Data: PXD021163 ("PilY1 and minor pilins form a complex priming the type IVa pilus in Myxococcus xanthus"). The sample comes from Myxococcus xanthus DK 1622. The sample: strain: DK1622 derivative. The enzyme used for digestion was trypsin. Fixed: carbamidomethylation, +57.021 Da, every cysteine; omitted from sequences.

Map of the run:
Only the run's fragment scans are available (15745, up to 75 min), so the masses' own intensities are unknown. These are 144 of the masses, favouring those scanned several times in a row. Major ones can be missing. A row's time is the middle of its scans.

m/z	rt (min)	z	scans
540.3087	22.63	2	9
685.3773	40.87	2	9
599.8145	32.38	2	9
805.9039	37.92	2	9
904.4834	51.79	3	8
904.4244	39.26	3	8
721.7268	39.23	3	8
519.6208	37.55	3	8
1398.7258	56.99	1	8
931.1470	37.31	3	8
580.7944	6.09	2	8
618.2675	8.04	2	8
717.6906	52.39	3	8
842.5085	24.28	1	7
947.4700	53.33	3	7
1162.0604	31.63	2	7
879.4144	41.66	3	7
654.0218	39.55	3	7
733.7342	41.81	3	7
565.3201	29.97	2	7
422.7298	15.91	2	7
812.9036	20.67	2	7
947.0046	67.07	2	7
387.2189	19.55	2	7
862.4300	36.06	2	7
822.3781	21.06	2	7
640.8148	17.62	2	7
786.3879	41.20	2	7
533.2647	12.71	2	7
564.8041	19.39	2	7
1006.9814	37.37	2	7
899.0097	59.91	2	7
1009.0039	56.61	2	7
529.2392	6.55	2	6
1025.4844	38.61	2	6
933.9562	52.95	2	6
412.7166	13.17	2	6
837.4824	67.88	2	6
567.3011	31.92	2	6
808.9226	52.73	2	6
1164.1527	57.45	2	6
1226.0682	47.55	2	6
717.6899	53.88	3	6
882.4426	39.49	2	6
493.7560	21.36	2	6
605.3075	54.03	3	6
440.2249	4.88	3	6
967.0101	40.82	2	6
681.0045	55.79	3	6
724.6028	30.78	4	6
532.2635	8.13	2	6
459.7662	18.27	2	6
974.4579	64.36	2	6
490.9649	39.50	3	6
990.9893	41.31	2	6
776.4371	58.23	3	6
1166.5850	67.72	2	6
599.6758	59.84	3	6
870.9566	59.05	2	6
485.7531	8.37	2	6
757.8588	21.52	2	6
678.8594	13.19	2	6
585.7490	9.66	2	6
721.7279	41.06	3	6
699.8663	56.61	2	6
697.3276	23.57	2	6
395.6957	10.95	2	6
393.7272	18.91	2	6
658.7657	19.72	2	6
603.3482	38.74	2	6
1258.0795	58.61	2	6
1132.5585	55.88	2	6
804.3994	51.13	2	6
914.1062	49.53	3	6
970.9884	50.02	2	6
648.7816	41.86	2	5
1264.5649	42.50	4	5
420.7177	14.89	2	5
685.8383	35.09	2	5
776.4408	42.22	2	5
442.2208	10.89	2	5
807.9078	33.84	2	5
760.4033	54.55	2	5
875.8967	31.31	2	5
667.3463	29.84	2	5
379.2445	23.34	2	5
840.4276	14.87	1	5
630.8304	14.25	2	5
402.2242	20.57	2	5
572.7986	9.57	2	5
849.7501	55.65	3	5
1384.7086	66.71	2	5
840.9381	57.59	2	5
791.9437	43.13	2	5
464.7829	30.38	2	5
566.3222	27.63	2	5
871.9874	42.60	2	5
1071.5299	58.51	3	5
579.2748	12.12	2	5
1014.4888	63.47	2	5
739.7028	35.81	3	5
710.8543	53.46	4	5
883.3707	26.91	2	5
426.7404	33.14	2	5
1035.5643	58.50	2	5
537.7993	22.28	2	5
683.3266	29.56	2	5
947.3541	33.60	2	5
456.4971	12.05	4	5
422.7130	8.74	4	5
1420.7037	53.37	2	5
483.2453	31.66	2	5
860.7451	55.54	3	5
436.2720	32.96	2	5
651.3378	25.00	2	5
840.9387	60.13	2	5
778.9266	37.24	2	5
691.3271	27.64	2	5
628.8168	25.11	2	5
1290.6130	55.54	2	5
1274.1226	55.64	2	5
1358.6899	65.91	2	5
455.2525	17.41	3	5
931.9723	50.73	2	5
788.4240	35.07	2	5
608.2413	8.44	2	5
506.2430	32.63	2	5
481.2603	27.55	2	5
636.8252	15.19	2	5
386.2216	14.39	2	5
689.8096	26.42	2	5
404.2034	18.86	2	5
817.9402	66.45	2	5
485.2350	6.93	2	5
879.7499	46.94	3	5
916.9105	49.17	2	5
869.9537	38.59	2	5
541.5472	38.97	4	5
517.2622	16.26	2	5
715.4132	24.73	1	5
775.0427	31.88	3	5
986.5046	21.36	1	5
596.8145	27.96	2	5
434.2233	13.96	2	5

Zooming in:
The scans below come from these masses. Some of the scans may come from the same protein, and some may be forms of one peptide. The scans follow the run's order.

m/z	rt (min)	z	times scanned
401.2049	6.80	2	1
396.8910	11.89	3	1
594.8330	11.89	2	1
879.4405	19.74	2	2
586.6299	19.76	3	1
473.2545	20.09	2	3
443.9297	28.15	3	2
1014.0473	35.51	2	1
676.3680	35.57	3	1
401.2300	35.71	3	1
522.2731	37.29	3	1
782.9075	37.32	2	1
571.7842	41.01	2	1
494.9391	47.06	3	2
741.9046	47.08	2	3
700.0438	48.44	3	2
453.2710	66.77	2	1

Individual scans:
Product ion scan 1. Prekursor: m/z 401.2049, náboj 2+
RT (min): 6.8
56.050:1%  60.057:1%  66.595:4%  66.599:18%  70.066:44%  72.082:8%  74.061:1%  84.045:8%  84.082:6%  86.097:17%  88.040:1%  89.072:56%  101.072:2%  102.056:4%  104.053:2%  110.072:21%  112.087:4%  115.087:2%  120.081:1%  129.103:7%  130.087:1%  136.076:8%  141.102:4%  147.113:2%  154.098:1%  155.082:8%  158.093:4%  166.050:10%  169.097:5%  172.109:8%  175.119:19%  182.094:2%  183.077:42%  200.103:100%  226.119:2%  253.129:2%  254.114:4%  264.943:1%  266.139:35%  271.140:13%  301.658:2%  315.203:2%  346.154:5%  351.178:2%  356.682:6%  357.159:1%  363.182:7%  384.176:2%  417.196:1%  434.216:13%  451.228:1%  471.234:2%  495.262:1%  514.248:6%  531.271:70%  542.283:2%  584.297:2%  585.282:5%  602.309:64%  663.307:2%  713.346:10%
Top candidate: AQAPAGMR [high, 99%]
Fragment annotation: 70.066 is imm(P) | 84.045 is imm(Q-NH3) | 101.072 is imm(Q) | 104.053 is imm(M) | 112.087 is imm(R-NH3) | 141.102 is internal-AP-CO | 158.093 is y1-NH3 | 169.097 is internal-AP | 172.109 is a2 | 175.119 is y1 | 182.094 is b2-H2O | 183.077 is b2-NH3 | 200.103 is b2 | 226.119 is internal-PAG | 253.129 is b3-H2O | 254.114 is b3-NH3 | 266.139 is y5^2 | 271.140 is b3 | 301.658 is y6^2 | 346.154 is y3-NH3 | 357.159 is internal-PAGM | 363.182 is y3 | 417.196 is y4-NH3 | 434.216 is y4 | 514.248 is y5-NH3 | 531.271 is y5 | 585.282 is y6-NH3 | 602.309 is y6 | 713.346 is y7-NH3

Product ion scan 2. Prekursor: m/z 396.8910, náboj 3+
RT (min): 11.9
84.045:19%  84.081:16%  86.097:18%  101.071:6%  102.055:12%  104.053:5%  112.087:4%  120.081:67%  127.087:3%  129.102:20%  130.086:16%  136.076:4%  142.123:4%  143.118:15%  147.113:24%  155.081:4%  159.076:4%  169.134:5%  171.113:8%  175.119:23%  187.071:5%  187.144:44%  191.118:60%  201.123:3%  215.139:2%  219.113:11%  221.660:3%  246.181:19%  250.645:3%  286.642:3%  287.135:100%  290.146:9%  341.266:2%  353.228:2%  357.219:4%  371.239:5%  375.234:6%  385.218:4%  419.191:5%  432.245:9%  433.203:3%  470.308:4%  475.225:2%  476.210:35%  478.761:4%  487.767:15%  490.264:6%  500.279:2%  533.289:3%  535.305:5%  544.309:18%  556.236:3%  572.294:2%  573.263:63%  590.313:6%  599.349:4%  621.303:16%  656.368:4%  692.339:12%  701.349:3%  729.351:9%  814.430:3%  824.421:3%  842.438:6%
Top candidate: TIRVEGTGEVK [high, 99%]
Fragment annotation: 84.045 is imm(E-H2O) | 84.081 is imm(K-NH3) | 86.097 is imm(L/I) | 102.055 is imm(E) | 112.087 is imm(R-NH3) | 129.102 is y1-H2O | 130.086 is y1-NH3 | 147.113 is y1 | 187.144 is a2 | 215.139 is b2 | 246.181 is y2 | 353.228 is b3-H2O | 371.239 is b3 | 385.218 is internal-RVE | 432.245 is y4 | 470.308 is b4 | 478.761 is y9-H2O^2 | 487.767 is y9^2 | 533.289 is y5 | 535.305 is y10-H2O^2 | 544.309 is y10^2 | 590.313 is y6 | 599.349 is b5 | 656.368 is b6 | 701.349 is y7-H2O | 814.430 is b8

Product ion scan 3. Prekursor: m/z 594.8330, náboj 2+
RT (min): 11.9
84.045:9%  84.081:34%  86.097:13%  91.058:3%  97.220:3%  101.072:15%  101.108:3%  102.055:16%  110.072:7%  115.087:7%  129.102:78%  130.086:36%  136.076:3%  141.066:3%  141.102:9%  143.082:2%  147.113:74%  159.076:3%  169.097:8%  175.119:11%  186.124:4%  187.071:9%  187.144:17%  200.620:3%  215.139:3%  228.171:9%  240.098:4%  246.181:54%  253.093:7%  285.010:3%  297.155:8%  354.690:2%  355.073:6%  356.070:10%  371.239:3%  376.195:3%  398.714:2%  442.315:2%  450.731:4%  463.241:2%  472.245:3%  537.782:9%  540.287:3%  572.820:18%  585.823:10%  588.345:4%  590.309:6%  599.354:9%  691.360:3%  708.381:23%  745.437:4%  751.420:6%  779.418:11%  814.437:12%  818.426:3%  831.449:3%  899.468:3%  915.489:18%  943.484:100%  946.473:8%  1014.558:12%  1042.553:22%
Same neutral mass as scan 2, in a different charge state and at about the same time. Recurring here: scan 2's b2, b3, b5, b8, y1, y2 and y6.
Top candidate: TIRVEGTGEVK [high, 99%]
Fragment annotation: 84.045 is imm(E-H2O) | 84.081 is imm(K-NH3) | 86.097 is imm(L/I) | 101.108 is imm(K) | 102.055 is imm(E) | 129.102 is y1-H2O | 130.086 is y1-NH3 | 141.066 is internal-GT-H2O | 147.113 is y1 | 159.076 is internal-GT | 187.071 is internal-EG | 187.144 is a2 | 215.139 is b2 | 228.171 is y2-H2O | 246.181 is y2 | 371.239 is b3 | 463.241 is b9-H2O^2 | 472.245 is b9^2 | 585.823 is precursor-H2O^2 | 590.309 is y6 | 599.354 is b5 | 814.437 is b8 | 818.426 is y8 | 915.489 is a9 | 943.484 is b9 | 1014.558 is a10 | 1042.553 is b10

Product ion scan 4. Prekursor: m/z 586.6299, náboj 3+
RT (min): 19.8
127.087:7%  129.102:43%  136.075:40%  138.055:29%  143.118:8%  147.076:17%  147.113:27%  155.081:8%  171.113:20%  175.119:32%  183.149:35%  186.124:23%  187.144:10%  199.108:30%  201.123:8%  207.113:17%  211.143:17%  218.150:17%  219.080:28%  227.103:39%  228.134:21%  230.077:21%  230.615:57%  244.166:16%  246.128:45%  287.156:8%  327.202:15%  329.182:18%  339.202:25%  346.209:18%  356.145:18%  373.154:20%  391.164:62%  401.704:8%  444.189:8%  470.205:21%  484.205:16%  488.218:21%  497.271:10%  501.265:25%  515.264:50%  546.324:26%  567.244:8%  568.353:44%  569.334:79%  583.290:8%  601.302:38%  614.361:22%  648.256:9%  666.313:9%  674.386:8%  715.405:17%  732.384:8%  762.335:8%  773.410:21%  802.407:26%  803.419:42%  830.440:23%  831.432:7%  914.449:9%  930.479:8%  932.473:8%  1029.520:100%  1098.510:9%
Top candidate: AM[Oxidation]ATPIQPEEQTVQAK [high, 99%]
Fragment annotation: 129.102 is y1-H2O | 147.113 is y1 | 155.081 is b2-CH4SO | 201.123 is y2-NH3 | 218.150 is y2 | 219.080 is b2 | 329.182 is y3-NH3 | 339.202 is internal-PIQ | 346.209 is y3 | 356.145 is internal-PEE | 373.154 is b4-H2O | 391.164 is b4 | 470.205 is b5-H2O | 484.205 is internal-QPEE | 488.218 is b5 | 515.264 is y9^2 | 546.324 is y5 | 583.290 is b6-H2O | 601.302 is b6 | 674.386 is y6 | 803.419 is y7 | 914.449 is y8-H2O | 932.473 is y8 | 1029.520 is y9

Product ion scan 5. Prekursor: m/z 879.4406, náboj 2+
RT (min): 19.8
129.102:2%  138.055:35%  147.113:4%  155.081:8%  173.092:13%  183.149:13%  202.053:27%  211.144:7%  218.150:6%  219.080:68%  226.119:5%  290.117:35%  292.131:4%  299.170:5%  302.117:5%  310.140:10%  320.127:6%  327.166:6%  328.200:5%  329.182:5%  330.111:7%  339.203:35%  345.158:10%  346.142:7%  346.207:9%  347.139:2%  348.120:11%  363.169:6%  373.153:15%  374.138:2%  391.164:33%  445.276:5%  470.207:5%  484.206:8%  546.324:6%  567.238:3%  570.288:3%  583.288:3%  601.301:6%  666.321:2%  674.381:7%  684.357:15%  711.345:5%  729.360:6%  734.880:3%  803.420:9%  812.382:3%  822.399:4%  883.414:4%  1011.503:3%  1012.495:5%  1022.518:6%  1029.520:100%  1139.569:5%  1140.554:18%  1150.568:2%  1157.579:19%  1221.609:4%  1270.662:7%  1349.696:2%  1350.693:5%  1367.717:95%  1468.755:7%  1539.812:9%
The same neutral mass as scan 4, at another charge and at about the same time. Shared peaks include scan 4's b6, y1, y2, y3, y5, y6, y7 and y9.
Top candidate: AM[Oxidation]ATPIQPEEQTVQAK [high, 99%]
Fragment annotation: 129.102 is y1-H2O | 147.113 is y1 | 155.081 is b2-CH4SO | 173.092 is internal-AT | 183.149 is internal-PI-CO | 211.144 is internal-PI | 218.150 is y2 | 219.080 is b2 | 226.119 is b3-CH4SO | 290.117 is b3 | 299.170 is internal-VQA | 302.117 is internal-M[Oxidation]AT-H2O | 320.127 is internal-M[Oxidation]AT | 327.166 is b4-CH4SO | 328.200 is y3-H2O | 329.182 is y3-NH3 | 339.203 is internal-PIQ | 346.207 is y3 | 363.169 is a4 | 373.153 is b4-H2O | 391.164 is b4 | 445.276 is y4 | 470.207 is b5-H2O | 484.206 is internal-QPEE | 546.324 is y5 | 570.288 is y10-H2O^2 | 583.288 is b6-H2O | 601.301 is b6 | 674.381 is y6 | 684.357 is y12^2 | 711.345 is b7-H2O | 729.360 is b7 | 734.880 is y13^2 | 803.420 is y7 | 1011.503 is y9-H2O | 1012.495 is y9-NH3 | 1029.520 is y9 | 1139.569 is y10-H2O | 1140.554 is y10-NH3 | 1157.579 is y10 | 1270.662 is y11 | 1349.696 is y12-H2O | 1350.693 is y12-NH3 | 1367.717 is y12 | 1468.755 is y13 | 1539.812 is y14

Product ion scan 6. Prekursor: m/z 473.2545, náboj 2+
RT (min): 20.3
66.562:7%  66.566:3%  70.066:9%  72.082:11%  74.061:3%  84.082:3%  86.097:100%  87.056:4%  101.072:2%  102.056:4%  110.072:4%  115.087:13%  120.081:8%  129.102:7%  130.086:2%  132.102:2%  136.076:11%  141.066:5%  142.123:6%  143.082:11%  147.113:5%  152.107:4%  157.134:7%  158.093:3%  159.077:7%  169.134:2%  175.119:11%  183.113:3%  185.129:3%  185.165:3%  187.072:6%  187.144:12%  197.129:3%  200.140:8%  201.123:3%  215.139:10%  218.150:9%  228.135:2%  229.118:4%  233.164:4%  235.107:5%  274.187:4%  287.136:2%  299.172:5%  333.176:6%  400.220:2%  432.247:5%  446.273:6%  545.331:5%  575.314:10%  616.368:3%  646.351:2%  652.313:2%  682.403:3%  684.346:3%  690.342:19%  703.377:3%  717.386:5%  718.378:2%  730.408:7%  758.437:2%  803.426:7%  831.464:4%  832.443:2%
Top candidate: DLAAELASR [medium, 70%]; ALDAELSAR [very low, 20%]
Fragment annotation for the leading candidate: 86.097 is imm(L/I) | 102.056 is imm(E) | 158.093 is y1-NH3 | 175.119 is y1 | 201.123 is a2 | 229.118 is b2 | 446.273 is y4 | 575.314 is y5 | 646.351 is y6 | 717.386 is y7
Probable co-eluting peptide: LTNALVDAK (2+, m/z 472.78): 147.113 is y1 | 215.139 is b2 | 218.150 is y2 | 333.176 is y3 | 400.220 is b4 | 432.247 is y4 | 545.331 is y5 | 616.368 is y6 | 730.408 is y7

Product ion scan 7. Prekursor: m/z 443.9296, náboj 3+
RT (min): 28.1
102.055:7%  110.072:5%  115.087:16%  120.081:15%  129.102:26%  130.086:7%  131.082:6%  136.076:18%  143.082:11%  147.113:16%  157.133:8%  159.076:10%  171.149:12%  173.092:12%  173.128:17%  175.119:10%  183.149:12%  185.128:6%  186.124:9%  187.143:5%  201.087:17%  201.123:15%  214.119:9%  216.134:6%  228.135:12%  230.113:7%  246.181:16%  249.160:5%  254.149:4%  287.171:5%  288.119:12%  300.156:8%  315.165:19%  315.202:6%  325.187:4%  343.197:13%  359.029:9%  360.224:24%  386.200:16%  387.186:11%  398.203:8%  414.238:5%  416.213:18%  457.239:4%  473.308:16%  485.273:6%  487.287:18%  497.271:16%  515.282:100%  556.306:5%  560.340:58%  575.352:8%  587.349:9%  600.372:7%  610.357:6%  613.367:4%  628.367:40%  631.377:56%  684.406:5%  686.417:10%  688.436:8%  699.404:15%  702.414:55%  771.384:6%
Top candidate: KSAEVLAASLNVK [high, 99%]
Fragment annotation: 102.055 is imm(E) | 115.087 is internal-AA-CO | 129.102 is y1-H2O | 130.086 is y1-NH3 | 131.082 is internal-SA-CO | 143.082 is internal-AA | 147.113 is y1 | 157.133 is internal-LA-CO | 159.076 is internal-SA | 173.092 is internal-AE-CO | 173.128 is internal-SL-CO | 185.128 is internal-LA | 186.124 is internal-NV-CO | 201.087 is internal-AE | 201.123 is internal-SL | 214.119 is internal-NV | 216.134 is b2 | 228.135 is internal-LN | 230.113 is internal-AAS | 246.181 is y2 | 287.171 is b3 | 288.119 is internal-SAE | 300.156 is internal-AEV | 315.165 is internal-SLN | 343.197 is y3-NH3 | 360.224 is y3 | 387.186 is internal-SAEV | 398.203 is b4-H2O | 414.238 is internal-SLNV | 416.213 is b4 | 473.308 is y4 | 487.287 is a5 | 497.271 is b5-H2O | 515.282 is b5 | 560.340 is y5 | 600.372 is a6 | 610.357 is b6-H2O | 613.367 is y6-H2O | 628.367 is b6 | 631.377 is y6 | 684.406 is y7-H2O | 699.404 is b7 | 702.414 is y7

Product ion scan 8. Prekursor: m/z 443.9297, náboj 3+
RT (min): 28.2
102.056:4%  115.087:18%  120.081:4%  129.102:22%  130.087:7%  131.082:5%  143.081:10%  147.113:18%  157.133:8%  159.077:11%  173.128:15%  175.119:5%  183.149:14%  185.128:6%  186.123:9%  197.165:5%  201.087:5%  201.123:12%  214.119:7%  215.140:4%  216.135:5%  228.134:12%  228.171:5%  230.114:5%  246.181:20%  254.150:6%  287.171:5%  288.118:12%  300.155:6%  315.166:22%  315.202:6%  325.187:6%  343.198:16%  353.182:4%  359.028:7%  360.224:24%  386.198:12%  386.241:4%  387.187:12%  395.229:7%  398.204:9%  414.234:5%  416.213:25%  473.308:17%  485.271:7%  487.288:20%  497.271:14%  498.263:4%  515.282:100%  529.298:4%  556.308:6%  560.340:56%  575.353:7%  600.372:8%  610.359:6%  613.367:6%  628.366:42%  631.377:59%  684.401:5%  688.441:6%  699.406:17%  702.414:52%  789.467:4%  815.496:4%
Same precursor as scan 7 and at about the same time. The peaks in common include scan 7's b7, y1, y2, y3, y4, y5, y6 and y7.
Top candidate: KSAEVLAASLNVK [high, 99%]
Fragment annotation: 102.056 is imm(E) | 115.087 is internal-AA-CO | 129.102 is y1-H2O | 130.087 is y1-NH3 | 131.082 is internal-SA-CO | 143.081 is internal-AA | 147.113 is y1 | 157.133 is internal-LA-CO | 159.077 is internal-SA | 173.128 is internal-SL-CO | 185.128 is internal-LA | 186.123 is internal-NV-CO | 201.087 is internal-AE | 201.123 is internal-SL | 214.119 is internal-NV | 216.135 is b2 | 228.134 is internal-LN | 228.171 is y2-H2O | 230.114 is internal-AAS | 246.181 is y2 | 287.171 is b3 | 288.118 is internal-SAE | 300.155 is internal-AEV | 315.166 is internal-SLN | 343.198 is y3-NH3 | 360.224 is y3 | 387.187 is internal-SAEV | 398.204 is b4-H2O | 414.234 is internal-SLNV | 416.213 is b4 | 473.308 is y4 | 487.288 is a5 | 497.271 is b5-H2O | 515.282 is b5 | 560.340 is y5 | 600.372 is a6 | 610.359 is b6-H2O | 613.367 is y6-H2O | 628.366 is b6 | 631.377 is y6 | 684.401 is y7-H2O | 699.406 is b7 | 702.414 is y7 | 815.496 is y8

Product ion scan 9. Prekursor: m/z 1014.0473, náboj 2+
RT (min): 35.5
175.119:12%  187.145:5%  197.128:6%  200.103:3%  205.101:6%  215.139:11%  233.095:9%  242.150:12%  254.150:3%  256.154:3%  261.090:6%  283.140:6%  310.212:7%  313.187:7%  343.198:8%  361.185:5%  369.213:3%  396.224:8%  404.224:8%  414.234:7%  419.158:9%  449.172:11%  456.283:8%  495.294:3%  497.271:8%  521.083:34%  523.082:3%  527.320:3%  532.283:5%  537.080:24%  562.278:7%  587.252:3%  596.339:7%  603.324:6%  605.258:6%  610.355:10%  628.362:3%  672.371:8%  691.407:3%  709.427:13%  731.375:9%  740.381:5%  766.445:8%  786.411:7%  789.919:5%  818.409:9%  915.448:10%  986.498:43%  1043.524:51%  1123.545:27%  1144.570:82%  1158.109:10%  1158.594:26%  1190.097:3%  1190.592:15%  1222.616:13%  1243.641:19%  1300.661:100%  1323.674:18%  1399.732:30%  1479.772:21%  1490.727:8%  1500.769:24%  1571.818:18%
Top candidate: LTLQATVGVTGPASGAAQTQR [high, 99%]
Fragment annotation: 175.119 is y1 | 187.145 is a2 | 197.128 is b2-H2O | 200.103 is internal-QA | 215.139 is b2 | 242.150 is internal-LQ | 310.212 is b3-H2O | 313.187 is internal-LQA | 343.198 is internal-TLQ | 404.224 is y3 | 414.234 is internal-TLQA | 456.283 is b4 | 527.320 is b5 | 532.283 is y4 | 603.324 is y5 | 610.355 is b6-H2O | 628.362 is b6 | 709.427 is b7-H2O | 731.375 is y7 | 766.445 is b8-H2O | 786.411 is y17^2 | 818.409 is y8 | 986.498 is y10 | 1043.524 is y11 | 1144.570 is y12 | 1243.641 is y13 | 1300.661 is y14 | 1399.732 is y15 | 1500.769 is y16 | 1571.818 is y17

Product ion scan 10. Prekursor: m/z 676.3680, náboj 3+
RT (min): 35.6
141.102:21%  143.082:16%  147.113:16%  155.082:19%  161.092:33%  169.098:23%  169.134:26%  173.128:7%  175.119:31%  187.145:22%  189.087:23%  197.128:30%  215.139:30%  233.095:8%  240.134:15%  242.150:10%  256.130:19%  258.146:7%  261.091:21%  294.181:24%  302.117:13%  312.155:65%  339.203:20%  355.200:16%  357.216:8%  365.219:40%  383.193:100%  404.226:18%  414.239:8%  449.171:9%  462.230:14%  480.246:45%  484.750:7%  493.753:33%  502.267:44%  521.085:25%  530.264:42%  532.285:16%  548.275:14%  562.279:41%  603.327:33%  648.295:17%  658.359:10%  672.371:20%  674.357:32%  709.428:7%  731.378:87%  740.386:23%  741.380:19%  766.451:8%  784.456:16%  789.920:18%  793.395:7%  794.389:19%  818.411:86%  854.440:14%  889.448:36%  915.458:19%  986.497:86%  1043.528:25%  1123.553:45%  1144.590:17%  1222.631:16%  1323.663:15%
Same neutral mass as scan 9, at another charge and at about the same time. Recurring here: scan 9's y1, y3, y4, y5, y7, y8, y10 and y11.
Top candidate: LTLQATVGVTGPASGAAQTQR [high, 99%]
Fragment annotation: 175.119 is y1 | 187.145 is a2 | 197.128 is b2-H2O | 215.139 is b2 | 240.134 is internal-TVG-H2O | 256.130 is internal-TGP | 258.146 is internal-TVG | 355.200 is internal-VTGP | 357.216 is internal-TVGV | 404.226 is y3 | 484.750 is y10-H2O^2 | 493.753 is y10^2 | 532.285 is y4 | 603.327 is y5 | 674.357 is y6 | 709.428 is b7-H2O | 731.378 is y7 | 766.451 is b8-H2O | 784.456 is b8 | 818.411 is y8 | 889.448 is y9 | 986.497 is y10 | 1043.528 is y11

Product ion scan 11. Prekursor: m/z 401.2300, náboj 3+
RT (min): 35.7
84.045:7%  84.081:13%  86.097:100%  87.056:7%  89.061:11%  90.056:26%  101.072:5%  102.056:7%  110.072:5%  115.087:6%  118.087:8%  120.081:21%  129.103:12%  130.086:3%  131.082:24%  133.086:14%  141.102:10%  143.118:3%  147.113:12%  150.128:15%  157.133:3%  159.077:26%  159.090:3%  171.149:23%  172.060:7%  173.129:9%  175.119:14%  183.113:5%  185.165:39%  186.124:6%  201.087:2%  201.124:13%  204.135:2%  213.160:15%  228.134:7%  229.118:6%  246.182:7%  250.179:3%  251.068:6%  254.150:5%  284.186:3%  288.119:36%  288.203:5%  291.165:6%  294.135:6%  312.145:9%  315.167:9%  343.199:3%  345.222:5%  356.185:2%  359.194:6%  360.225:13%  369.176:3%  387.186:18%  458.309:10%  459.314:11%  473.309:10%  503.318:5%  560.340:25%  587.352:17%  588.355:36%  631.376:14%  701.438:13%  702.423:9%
Compared with scan 7, the neutral mass is about 128.10 Da lighter. Recurring here: that scan's y1, y2, y3, y4, y5 and y6. Shifted by that mass: scan 7's b3 to 159.077 (b2 here), b4 to 288.119 (b3 here), b5 to 387.186 (b4 here).
Top candidate: SAEVLAASLNVK [high, 99%]
Fragment annotation: 84.045 is imm(E-H2O) | 84.081 is imm(K-NH3) | 86.097 is imm(L/I) | 87.056 is imm(N) | 102.056 is imm(E) | 129.103 is y1-H2O | 130.086 is y1-NH3 | 131.082 is a2 | 147.113 is y1 | 159.077 is b2 | 246.182 is y2 | 288.119 is b3 | 315.167 is internal-SLN | 343.199 is y3-NH3 | 359.194 is a4 | 360.225 is y3 | 369.176 is b4-H2O | 387.186 is b4 | 473.309 is y4 | 560.340 is y5 | 631.376 is y6

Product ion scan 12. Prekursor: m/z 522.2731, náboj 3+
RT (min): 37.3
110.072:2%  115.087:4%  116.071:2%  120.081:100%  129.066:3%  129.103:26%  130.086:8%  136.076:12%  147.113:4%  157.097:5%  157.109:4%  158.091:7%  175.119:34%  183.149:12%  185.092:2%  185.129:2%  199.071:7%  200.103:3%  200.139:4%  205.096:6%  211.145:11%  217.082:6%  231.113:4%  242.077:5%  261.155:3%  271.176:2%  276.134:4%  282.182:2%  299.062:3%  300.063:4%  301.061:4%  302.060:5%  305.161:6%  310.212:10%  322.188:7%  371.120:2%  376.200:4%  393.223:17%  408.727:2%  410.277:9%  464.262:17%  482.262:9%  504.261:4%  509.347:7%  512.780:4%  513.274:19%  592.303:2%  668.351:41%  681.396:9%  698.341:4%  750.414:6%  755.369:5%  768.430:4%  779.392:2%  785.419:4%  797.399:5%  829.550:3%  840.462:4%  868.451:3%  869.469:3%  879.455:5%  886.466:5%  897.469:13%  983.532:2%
Top candidate: KAPIVGDSEFGAAFR [high, 99%]
Fragment annotation: 120.081 is imm(F) | 129.066 is internal-GA | 129.103 is internal-VG-CO | 157.097 is internal-VG | 157.109 is y1-H2O | 158.091 is y1-NH3 | 175.119 is y1 | 183.149 is internal-PI-CO | 199.071 is internal-SE-H2O | 200.103 is internal-GAA | 200.139 is b2 | 205.096 is internal-FG | 211.145 is internal-PI | 217.082 is internal-SE | 276.134 is internal-FGA | 282.182 is internal-API | 305.161 is y2-NH3 | 310.212 is internal-PIV | 322.188 is y2 | 376.200 is y3-NH3 | 393.223 is y3 | 410.277 is b4 | 464.262 is y4 | 482.262 is internal-PIVGD | 504.261 is y5-NH3 | 509.347 is b5 | 668.351 is y6 | 681.396 is b7 | 750.414 is b8-H2O | 768.430 is b8 | 779.392 is y7-H2O | 797.399 is y7 | 869.469 is a9 | 879.455 is b9-H2O | 897.469 is b9

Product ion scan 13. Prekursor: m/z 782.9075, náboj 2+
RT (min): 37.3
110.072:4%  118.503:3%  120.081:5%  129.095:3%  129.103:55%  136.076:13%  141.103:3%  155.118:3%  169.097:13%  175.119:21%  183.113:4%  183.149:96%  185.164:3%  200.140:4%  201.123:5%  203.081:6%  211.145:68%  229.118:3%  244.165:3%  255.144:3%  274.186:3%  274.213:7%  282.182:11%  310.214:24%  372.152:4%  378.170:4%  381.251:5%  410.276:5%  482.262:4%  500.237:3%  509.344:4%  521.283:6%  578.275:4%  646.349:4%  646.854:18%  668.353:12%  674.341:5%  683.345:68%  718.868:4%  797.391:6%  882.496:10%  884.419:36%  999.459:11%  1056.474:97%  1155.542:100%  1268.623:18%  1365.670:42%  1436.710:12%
Same neutral mass as scan 12, in a different charge state and at about the same time. Shared peaks include that scan's b2, b4, b5, y1, y6 and y7.
Top candidate: KAPIVGDSEFGAAFR [high, 99%]
Fragment annotation: 120.081 is imm(F) | 141.103 is internal-AP-CO | 169.097 is internal-AP | 175.119 is y1 | 183.113 is b2-NH3 | 183.149 is internal-PI-CO | 200.140 is b2 | 211.145 is internal-PI | 282.182 is internal-API | 310.214 is internal-PIV | 381.251 is internal-APIV | 410.276 is b4 | 482.262 is internal-PIVGD | 500.237 is y9^2 | 509.344 is b5 | 521.283 is y5 | 578.275 is y11^2 | 668.353 is y6 | 674.341 is y13-H2O^2 | 683.345 is y13^2 | 718.868 is y14^2 | 797.391 is y7 | 884.419 is y8 | 999.459 is y9 | 1056.474 is y10 | 1155.542 is y11 | 1268.623 is y12 | 1365.670 is y13 | 1436.710 is y14

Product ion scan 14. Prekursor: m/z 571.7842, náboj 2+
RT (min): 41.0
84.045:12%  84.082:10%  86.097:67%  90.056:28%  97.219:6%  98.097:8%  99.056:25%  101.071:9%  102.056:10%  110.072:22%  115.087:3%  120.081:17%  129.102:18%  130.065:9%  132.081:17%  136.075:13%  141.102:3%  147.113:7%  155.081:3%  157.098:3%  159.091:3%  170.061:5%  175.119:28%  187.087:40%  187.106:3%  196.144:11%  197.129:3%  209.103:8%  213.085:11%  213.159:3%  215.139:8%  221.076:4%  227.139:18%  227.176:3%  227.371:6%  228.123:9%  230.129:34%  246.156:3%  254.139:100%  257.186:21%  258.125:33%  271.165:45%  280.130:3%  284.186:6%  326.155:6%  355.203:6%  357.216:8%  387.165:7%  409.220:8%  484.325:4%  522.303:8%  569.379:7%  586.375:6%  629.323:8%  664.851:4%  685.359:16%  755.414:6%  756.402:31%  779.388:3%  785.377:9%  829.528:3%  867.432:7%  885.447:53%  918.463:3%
Top candidate: AWEAYLYAR [high, 99%]
Fragment annotation: 84.045 is imm(E-H2O) | 86.097 is imm(L/I) | 102.056 is imm(E) | 136.075 is imm(Y) | 159.091 is imm(W) | 175.119 is y1 | 230.129 is a2 | 246.156 is y2 | 258.125 is b2 | 387.165 is b3 | 409.220 is y3 | 522.303 is y4 | 756.402 is y6 | 867.432 is y7-H2O | 885.447 is y7

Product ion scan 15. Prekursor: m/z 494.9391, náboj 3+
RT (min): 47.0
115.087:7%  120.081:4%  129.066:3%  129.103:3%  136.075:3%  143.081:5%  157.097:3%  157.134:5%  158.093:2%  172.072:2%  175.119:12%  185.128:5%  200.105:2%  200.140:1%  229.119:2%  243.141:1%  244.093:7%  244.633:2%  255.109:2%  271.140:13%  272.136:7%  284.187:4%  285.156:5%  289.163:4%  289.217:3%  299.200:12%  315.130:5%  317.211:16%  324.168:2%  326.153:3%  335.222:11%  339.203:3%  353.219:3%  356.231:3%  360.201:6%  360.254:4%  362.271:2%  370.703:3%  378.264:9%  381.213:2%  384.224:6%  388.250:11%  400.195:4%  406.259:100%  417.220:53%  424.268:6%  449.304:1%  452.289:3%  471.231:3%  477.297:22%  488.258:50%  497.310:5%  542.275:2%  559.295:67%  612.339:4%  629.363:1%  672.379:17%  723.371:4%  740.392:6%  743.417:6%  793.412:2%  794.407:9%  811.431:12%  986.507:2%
Top candidate: VGNLLDQALAAGANR [high, 99%]
Fragment annotation: 115.087 is internal-AA-CO | 129.066 is internal-AG | 129.103 is a2 | 143.081 is internal-AA | 157.097 is b2 | 157.134 is internal-AL-CO | 158.093 is y1-NH3 | 172.072 is internal-GN | 175.119 is y1 | 185.128 is internal-AL | 200.105 is internal-QA | 229.119 is internal-LD | 244.093 is internal-DQ | 244.633 is y5^2 | 271.140 is b3 | 272.136 is y2-NH3 | 285.156 is internal-GNL | 289.163 is y2 | 315.130 is internal-DQA | 356.231 is a4 | 360.201 is y3 | 384.224 is b4 | 400.195 is y4-NH3 | 417.220 is y4 | 471.231 is y5-NH3 | 488.258 is y5 | 497.310 is b5 | 559.295 is y6 | 612.339 is b6 | 672.379 is y7 | 723.371 is b7-NH3 | 740.392 is b7 | 743.417 is y8 | 794.407 is b8-NH3 | 811.431 is b8 | 986.507 is y10

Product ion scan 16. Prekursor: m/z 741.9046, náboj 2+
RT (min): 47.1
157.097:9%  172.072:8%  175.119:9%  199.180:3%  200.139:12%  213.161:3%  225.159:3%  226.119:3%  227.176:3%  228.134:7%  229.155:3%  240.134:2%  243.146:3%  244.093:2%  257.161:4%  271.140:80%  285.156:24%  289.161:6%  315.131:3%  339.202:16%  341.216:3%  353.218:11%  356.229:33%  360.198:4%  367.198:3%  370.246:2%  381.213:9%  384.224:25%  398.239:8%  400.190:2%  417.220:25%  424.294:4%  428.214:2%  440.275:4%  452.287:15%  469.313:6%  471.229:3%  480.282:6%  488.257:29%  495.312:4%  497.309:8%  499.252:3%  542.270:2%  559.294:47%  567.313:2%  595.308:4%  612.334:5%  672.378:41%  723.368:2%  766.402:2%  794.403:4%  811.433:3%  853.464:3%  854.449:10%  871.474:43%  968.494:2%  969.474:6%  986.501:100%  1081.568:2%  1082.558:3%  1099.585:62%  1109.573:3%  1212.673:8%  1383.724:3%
The same neutral mass as scan 15, in a different charge state and at about the same time. Recurring here: scan 15's y1, y2, y3, y4, y5, y6, y7 and y10.
Top candidate: VGNLLDQALAAGANR [high, 99%]
Fragment annotation: 157.097 is b2 | 172.072 is internal-GN | 175.119 is y1 | 199.180 is internal-LL-CO | 200.139 is internal-NL-CO | 227.176 is internal-LL | 228.134 is internal-NL | 243.146 is a3 | 244.093 is internal-DQ | 271.140 is b3 | 285.156 is internal-GNL | 289.161 is y2 | 315.131 is internal-DQA | 341.216 is internal-NLL | 356.229 is a4 | 360.198 is y3 | 367.198 is b4-NH3 | 384.224 is b4 | 398.239 is internal-GNLL | 400.190 is y4-NH3 | 417.220 is y4 | 428.214 is internal-LDQA | 469.313 is a5 | 471.229 is y5-NH3 | 480.282 is b5-NH3 | 488.257 is y5 | 497.309 is b5 | 542.270 is y6-NH3 | 559.294 is y6 | 595.308 is b6-NH3 | 612.334 is b6 | 672.378 is y7 | 723.368 is b7-NH3 | 794.403 is b8-NH3 | 811.433 is b8 | 854.449 is y9-NH3 | 871.474 is y9 | 968.494 is y10-H2O | 969.474 is y10-NH3 | 986.501 is y10 | 1081.568 is y11-H2O | 1082.558 is y11-NH3 | 1099.585 is y11 | 1212.673 is y12 | 1383.724 is y14

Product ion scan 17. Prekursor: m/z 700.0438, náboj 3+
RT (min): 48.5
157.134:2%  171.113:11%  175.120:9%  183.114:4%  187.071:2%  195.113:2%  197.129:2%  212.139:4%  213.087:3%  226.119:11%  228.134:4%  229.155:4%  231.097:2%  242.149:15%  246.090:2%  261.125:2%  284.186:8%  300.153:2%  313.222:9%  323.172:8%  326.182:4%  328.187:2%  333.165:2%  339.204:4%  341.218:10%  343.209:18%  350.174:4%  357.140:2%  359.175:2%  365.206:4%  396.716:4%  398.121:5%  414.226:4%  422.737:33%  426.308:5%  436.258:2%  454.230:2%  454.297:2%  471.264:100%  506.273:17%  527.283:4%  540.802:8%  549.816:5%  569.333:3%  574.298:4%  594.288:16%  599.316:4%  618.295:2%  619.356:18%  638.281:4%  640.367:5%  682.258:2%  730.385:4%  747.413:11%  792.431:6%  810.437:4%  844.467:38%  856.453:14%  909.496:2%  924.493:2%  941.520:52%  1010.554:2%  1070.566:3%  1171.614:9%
Top candidate: LGAVLDASTVTEPPQLYPAR [high, 99%]
Fragment annotation: 171.113 is b2 | 175.120 is y1 | 187.071 is internal-DA | 195.113 is internal-PP | 213.087 is internal-TE-H2O | 226.119 is internal-PQ | 228.134 is internal-GAV | 231.097 is internal-TE | 242.149 is b3 | 261.125 is internal-YP | 300.153 is internal-LDA | 313.222 is a4 | 323.172 is internal-PPQ | 326.182 is y3-NH3 | 328.187 is internal-VLD | 339.204 is internal-PQL | 341.218 is b4 | 343.209 is y3 | 414.226 is y7-NH3^2 | 422.737 is y7^2 | 426.308 is a5 | 436.258 is internal-PPQL | 454.297 is b5 | 471.264 is y8^2 | 506.273 is y4 | 569.333 is b6 | 599.316 is internal-PPQLY | 619.356 is y5 | 640.367 is b7 | 730.385 is y6-NH3 | 747.413 is y6 | 810.437 is b9-H2O | 844.467 is y7 | 909.496 is b10-H2O | 924.493 is y8-NH3 | 941.520 is y8 | 1010.554 is b11-H2O | 1070.566 is y9 | 1171.614 is y10

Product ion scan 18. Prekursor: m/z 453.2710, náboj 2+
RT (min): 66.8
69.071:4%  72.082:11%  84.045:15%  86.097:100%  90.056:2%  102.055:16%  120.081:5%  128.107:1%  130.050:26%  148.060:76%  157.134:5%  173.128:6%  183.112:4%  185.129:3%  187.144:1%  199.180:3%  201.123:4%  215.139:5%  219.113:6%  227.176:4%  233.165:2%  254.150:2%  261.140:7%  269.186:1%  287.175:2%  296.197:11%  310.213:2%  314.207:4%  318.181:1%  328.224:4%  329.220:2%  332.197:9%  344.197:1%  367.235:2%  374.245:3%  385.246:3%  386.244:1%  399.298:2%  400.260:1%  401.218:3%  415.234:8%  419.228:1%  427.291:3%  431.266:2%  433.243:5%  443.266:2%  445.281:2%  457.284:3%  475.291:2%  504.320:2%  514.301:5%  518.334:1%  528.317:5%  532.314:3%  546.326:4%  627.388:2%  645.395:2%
Top candidate: VTLIFAIE [high, 99%]
Fragment annotation: 72.082 is imm(V) | 84.045 is imm(E-H2O) | 86.097 is imm(L/I) | 102.055 is imm(E) | 120.081 is imm(F) | 130.050 is y1-H2O | 148.060 is y1 | 157.134 is internal-AI-CO | 173.128 is a2 | 183.112 is b2-H2O | 185.129 is internal-AI | 187.144 is internal-TL-CO | 199.180 is internal-LI-CO | 201.123 is b2 | 215.139 is internal-TL | 219.113 is internal-FA | 227.176 is internal-LI | 296.197 is b3-H2O | 310.213 is internal-TLI-H2O | 314.207 is b3 | 328.224 is internal-TLI | 332.197 is internal-IFA | 374.245 is internal-LIF | 399.298 is a4 | 427.291 is b4 | 445.281 is internal-LIFA | 475.291 is internal-TLIF | 627.388 is b6-H2O | 645.395 is b6

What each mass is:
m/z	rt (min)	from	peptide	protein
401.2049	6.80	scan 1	AQAPAGMR	28 kDa outer membrane protein (Q1CWA7)
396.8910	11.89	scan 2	TIRVEGTGEVK	28 kDa outer membrane protein (Q1CWA7)
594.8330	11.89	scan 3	TIRVEGTGEVK	28 kDa outer membrane protein (Q1CWA7)
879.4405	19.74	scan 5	AM[Oxidation]ATPIQPEEQTVQAK	28 kDa outer membrane protein (Q1CWA7)
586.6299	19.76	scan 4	AM[Oxidation]ATPIQPEEQTVQAK	28 kDa outer membrane protein (Q1CWA7)
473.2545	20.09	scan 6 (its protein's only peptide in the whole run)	DLAAELASR (uncertain)	Serine/threonine protein kinase (Q1D7S6), if the peptide is right (rests on one peptide)
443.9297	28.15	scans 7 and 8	KSAEVLAASLNVK	28 kDa outer membrane protein (Q1CWA7)
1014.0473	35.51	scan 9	LTLQATVGVTGPASGAAQTQR	Lipid A deacylase LpxR family protein (Q1D5T4)
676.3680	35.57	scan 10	LTLQATVGVTGPASGAAQTQR	Lipid A deacylase LpxR family protein (Q1D5T4)
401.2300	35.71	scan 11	SAEVLAASLNVK	28 kDa outer membrane protein (Q1CWA7)
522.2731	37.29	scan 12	KAPIVGDSEFGAAFR	Lipid A deacylase LpxR family protein (Q1D5T4)
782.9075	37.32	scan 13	KAPIVGDSEFGAAFR	Lipid A deacylase LpxR family protein (Q1D5T4)
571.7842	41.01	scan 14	AWEAYLYAR	Lipid A deacylase LpxR family protein (Q1D5T4)
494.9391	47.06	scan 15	VGNLLDQALAAGANR	28 kDa outer membrane protein (Q1CWA7)
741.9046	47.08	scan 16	VGNLLDQALAAGANR	28 kDa outer membrane protein (Q1CWA7)
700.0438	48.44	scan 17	LGAVLDASTVTEPPQLYPAR	28 kDa outer membrane protein (Q1CWA7)
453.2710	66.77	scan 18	VTLIFAIE	28 kDa outer membrane protein (Q1CWA7)

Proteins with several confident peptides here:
- Scans 1, 2, 3, 4, 5, 7, 8, 11, 15, 16, 17 and 18: 8 peptides of 28 kDa outer membrane protein (MXAN_7203, Q1CWA7). These scans cover residues 33-51, 140-154, 182-214 and 225-248 of its 248 residues.
- Scans 9, 10, 12, 13 and 14: 3 peptides of Lipid A deacylase LpxR family protein (MXAN_3807, Q1D5T4). These scans cover residues 138-158, 271-279 and 304-318 of its 357 residues.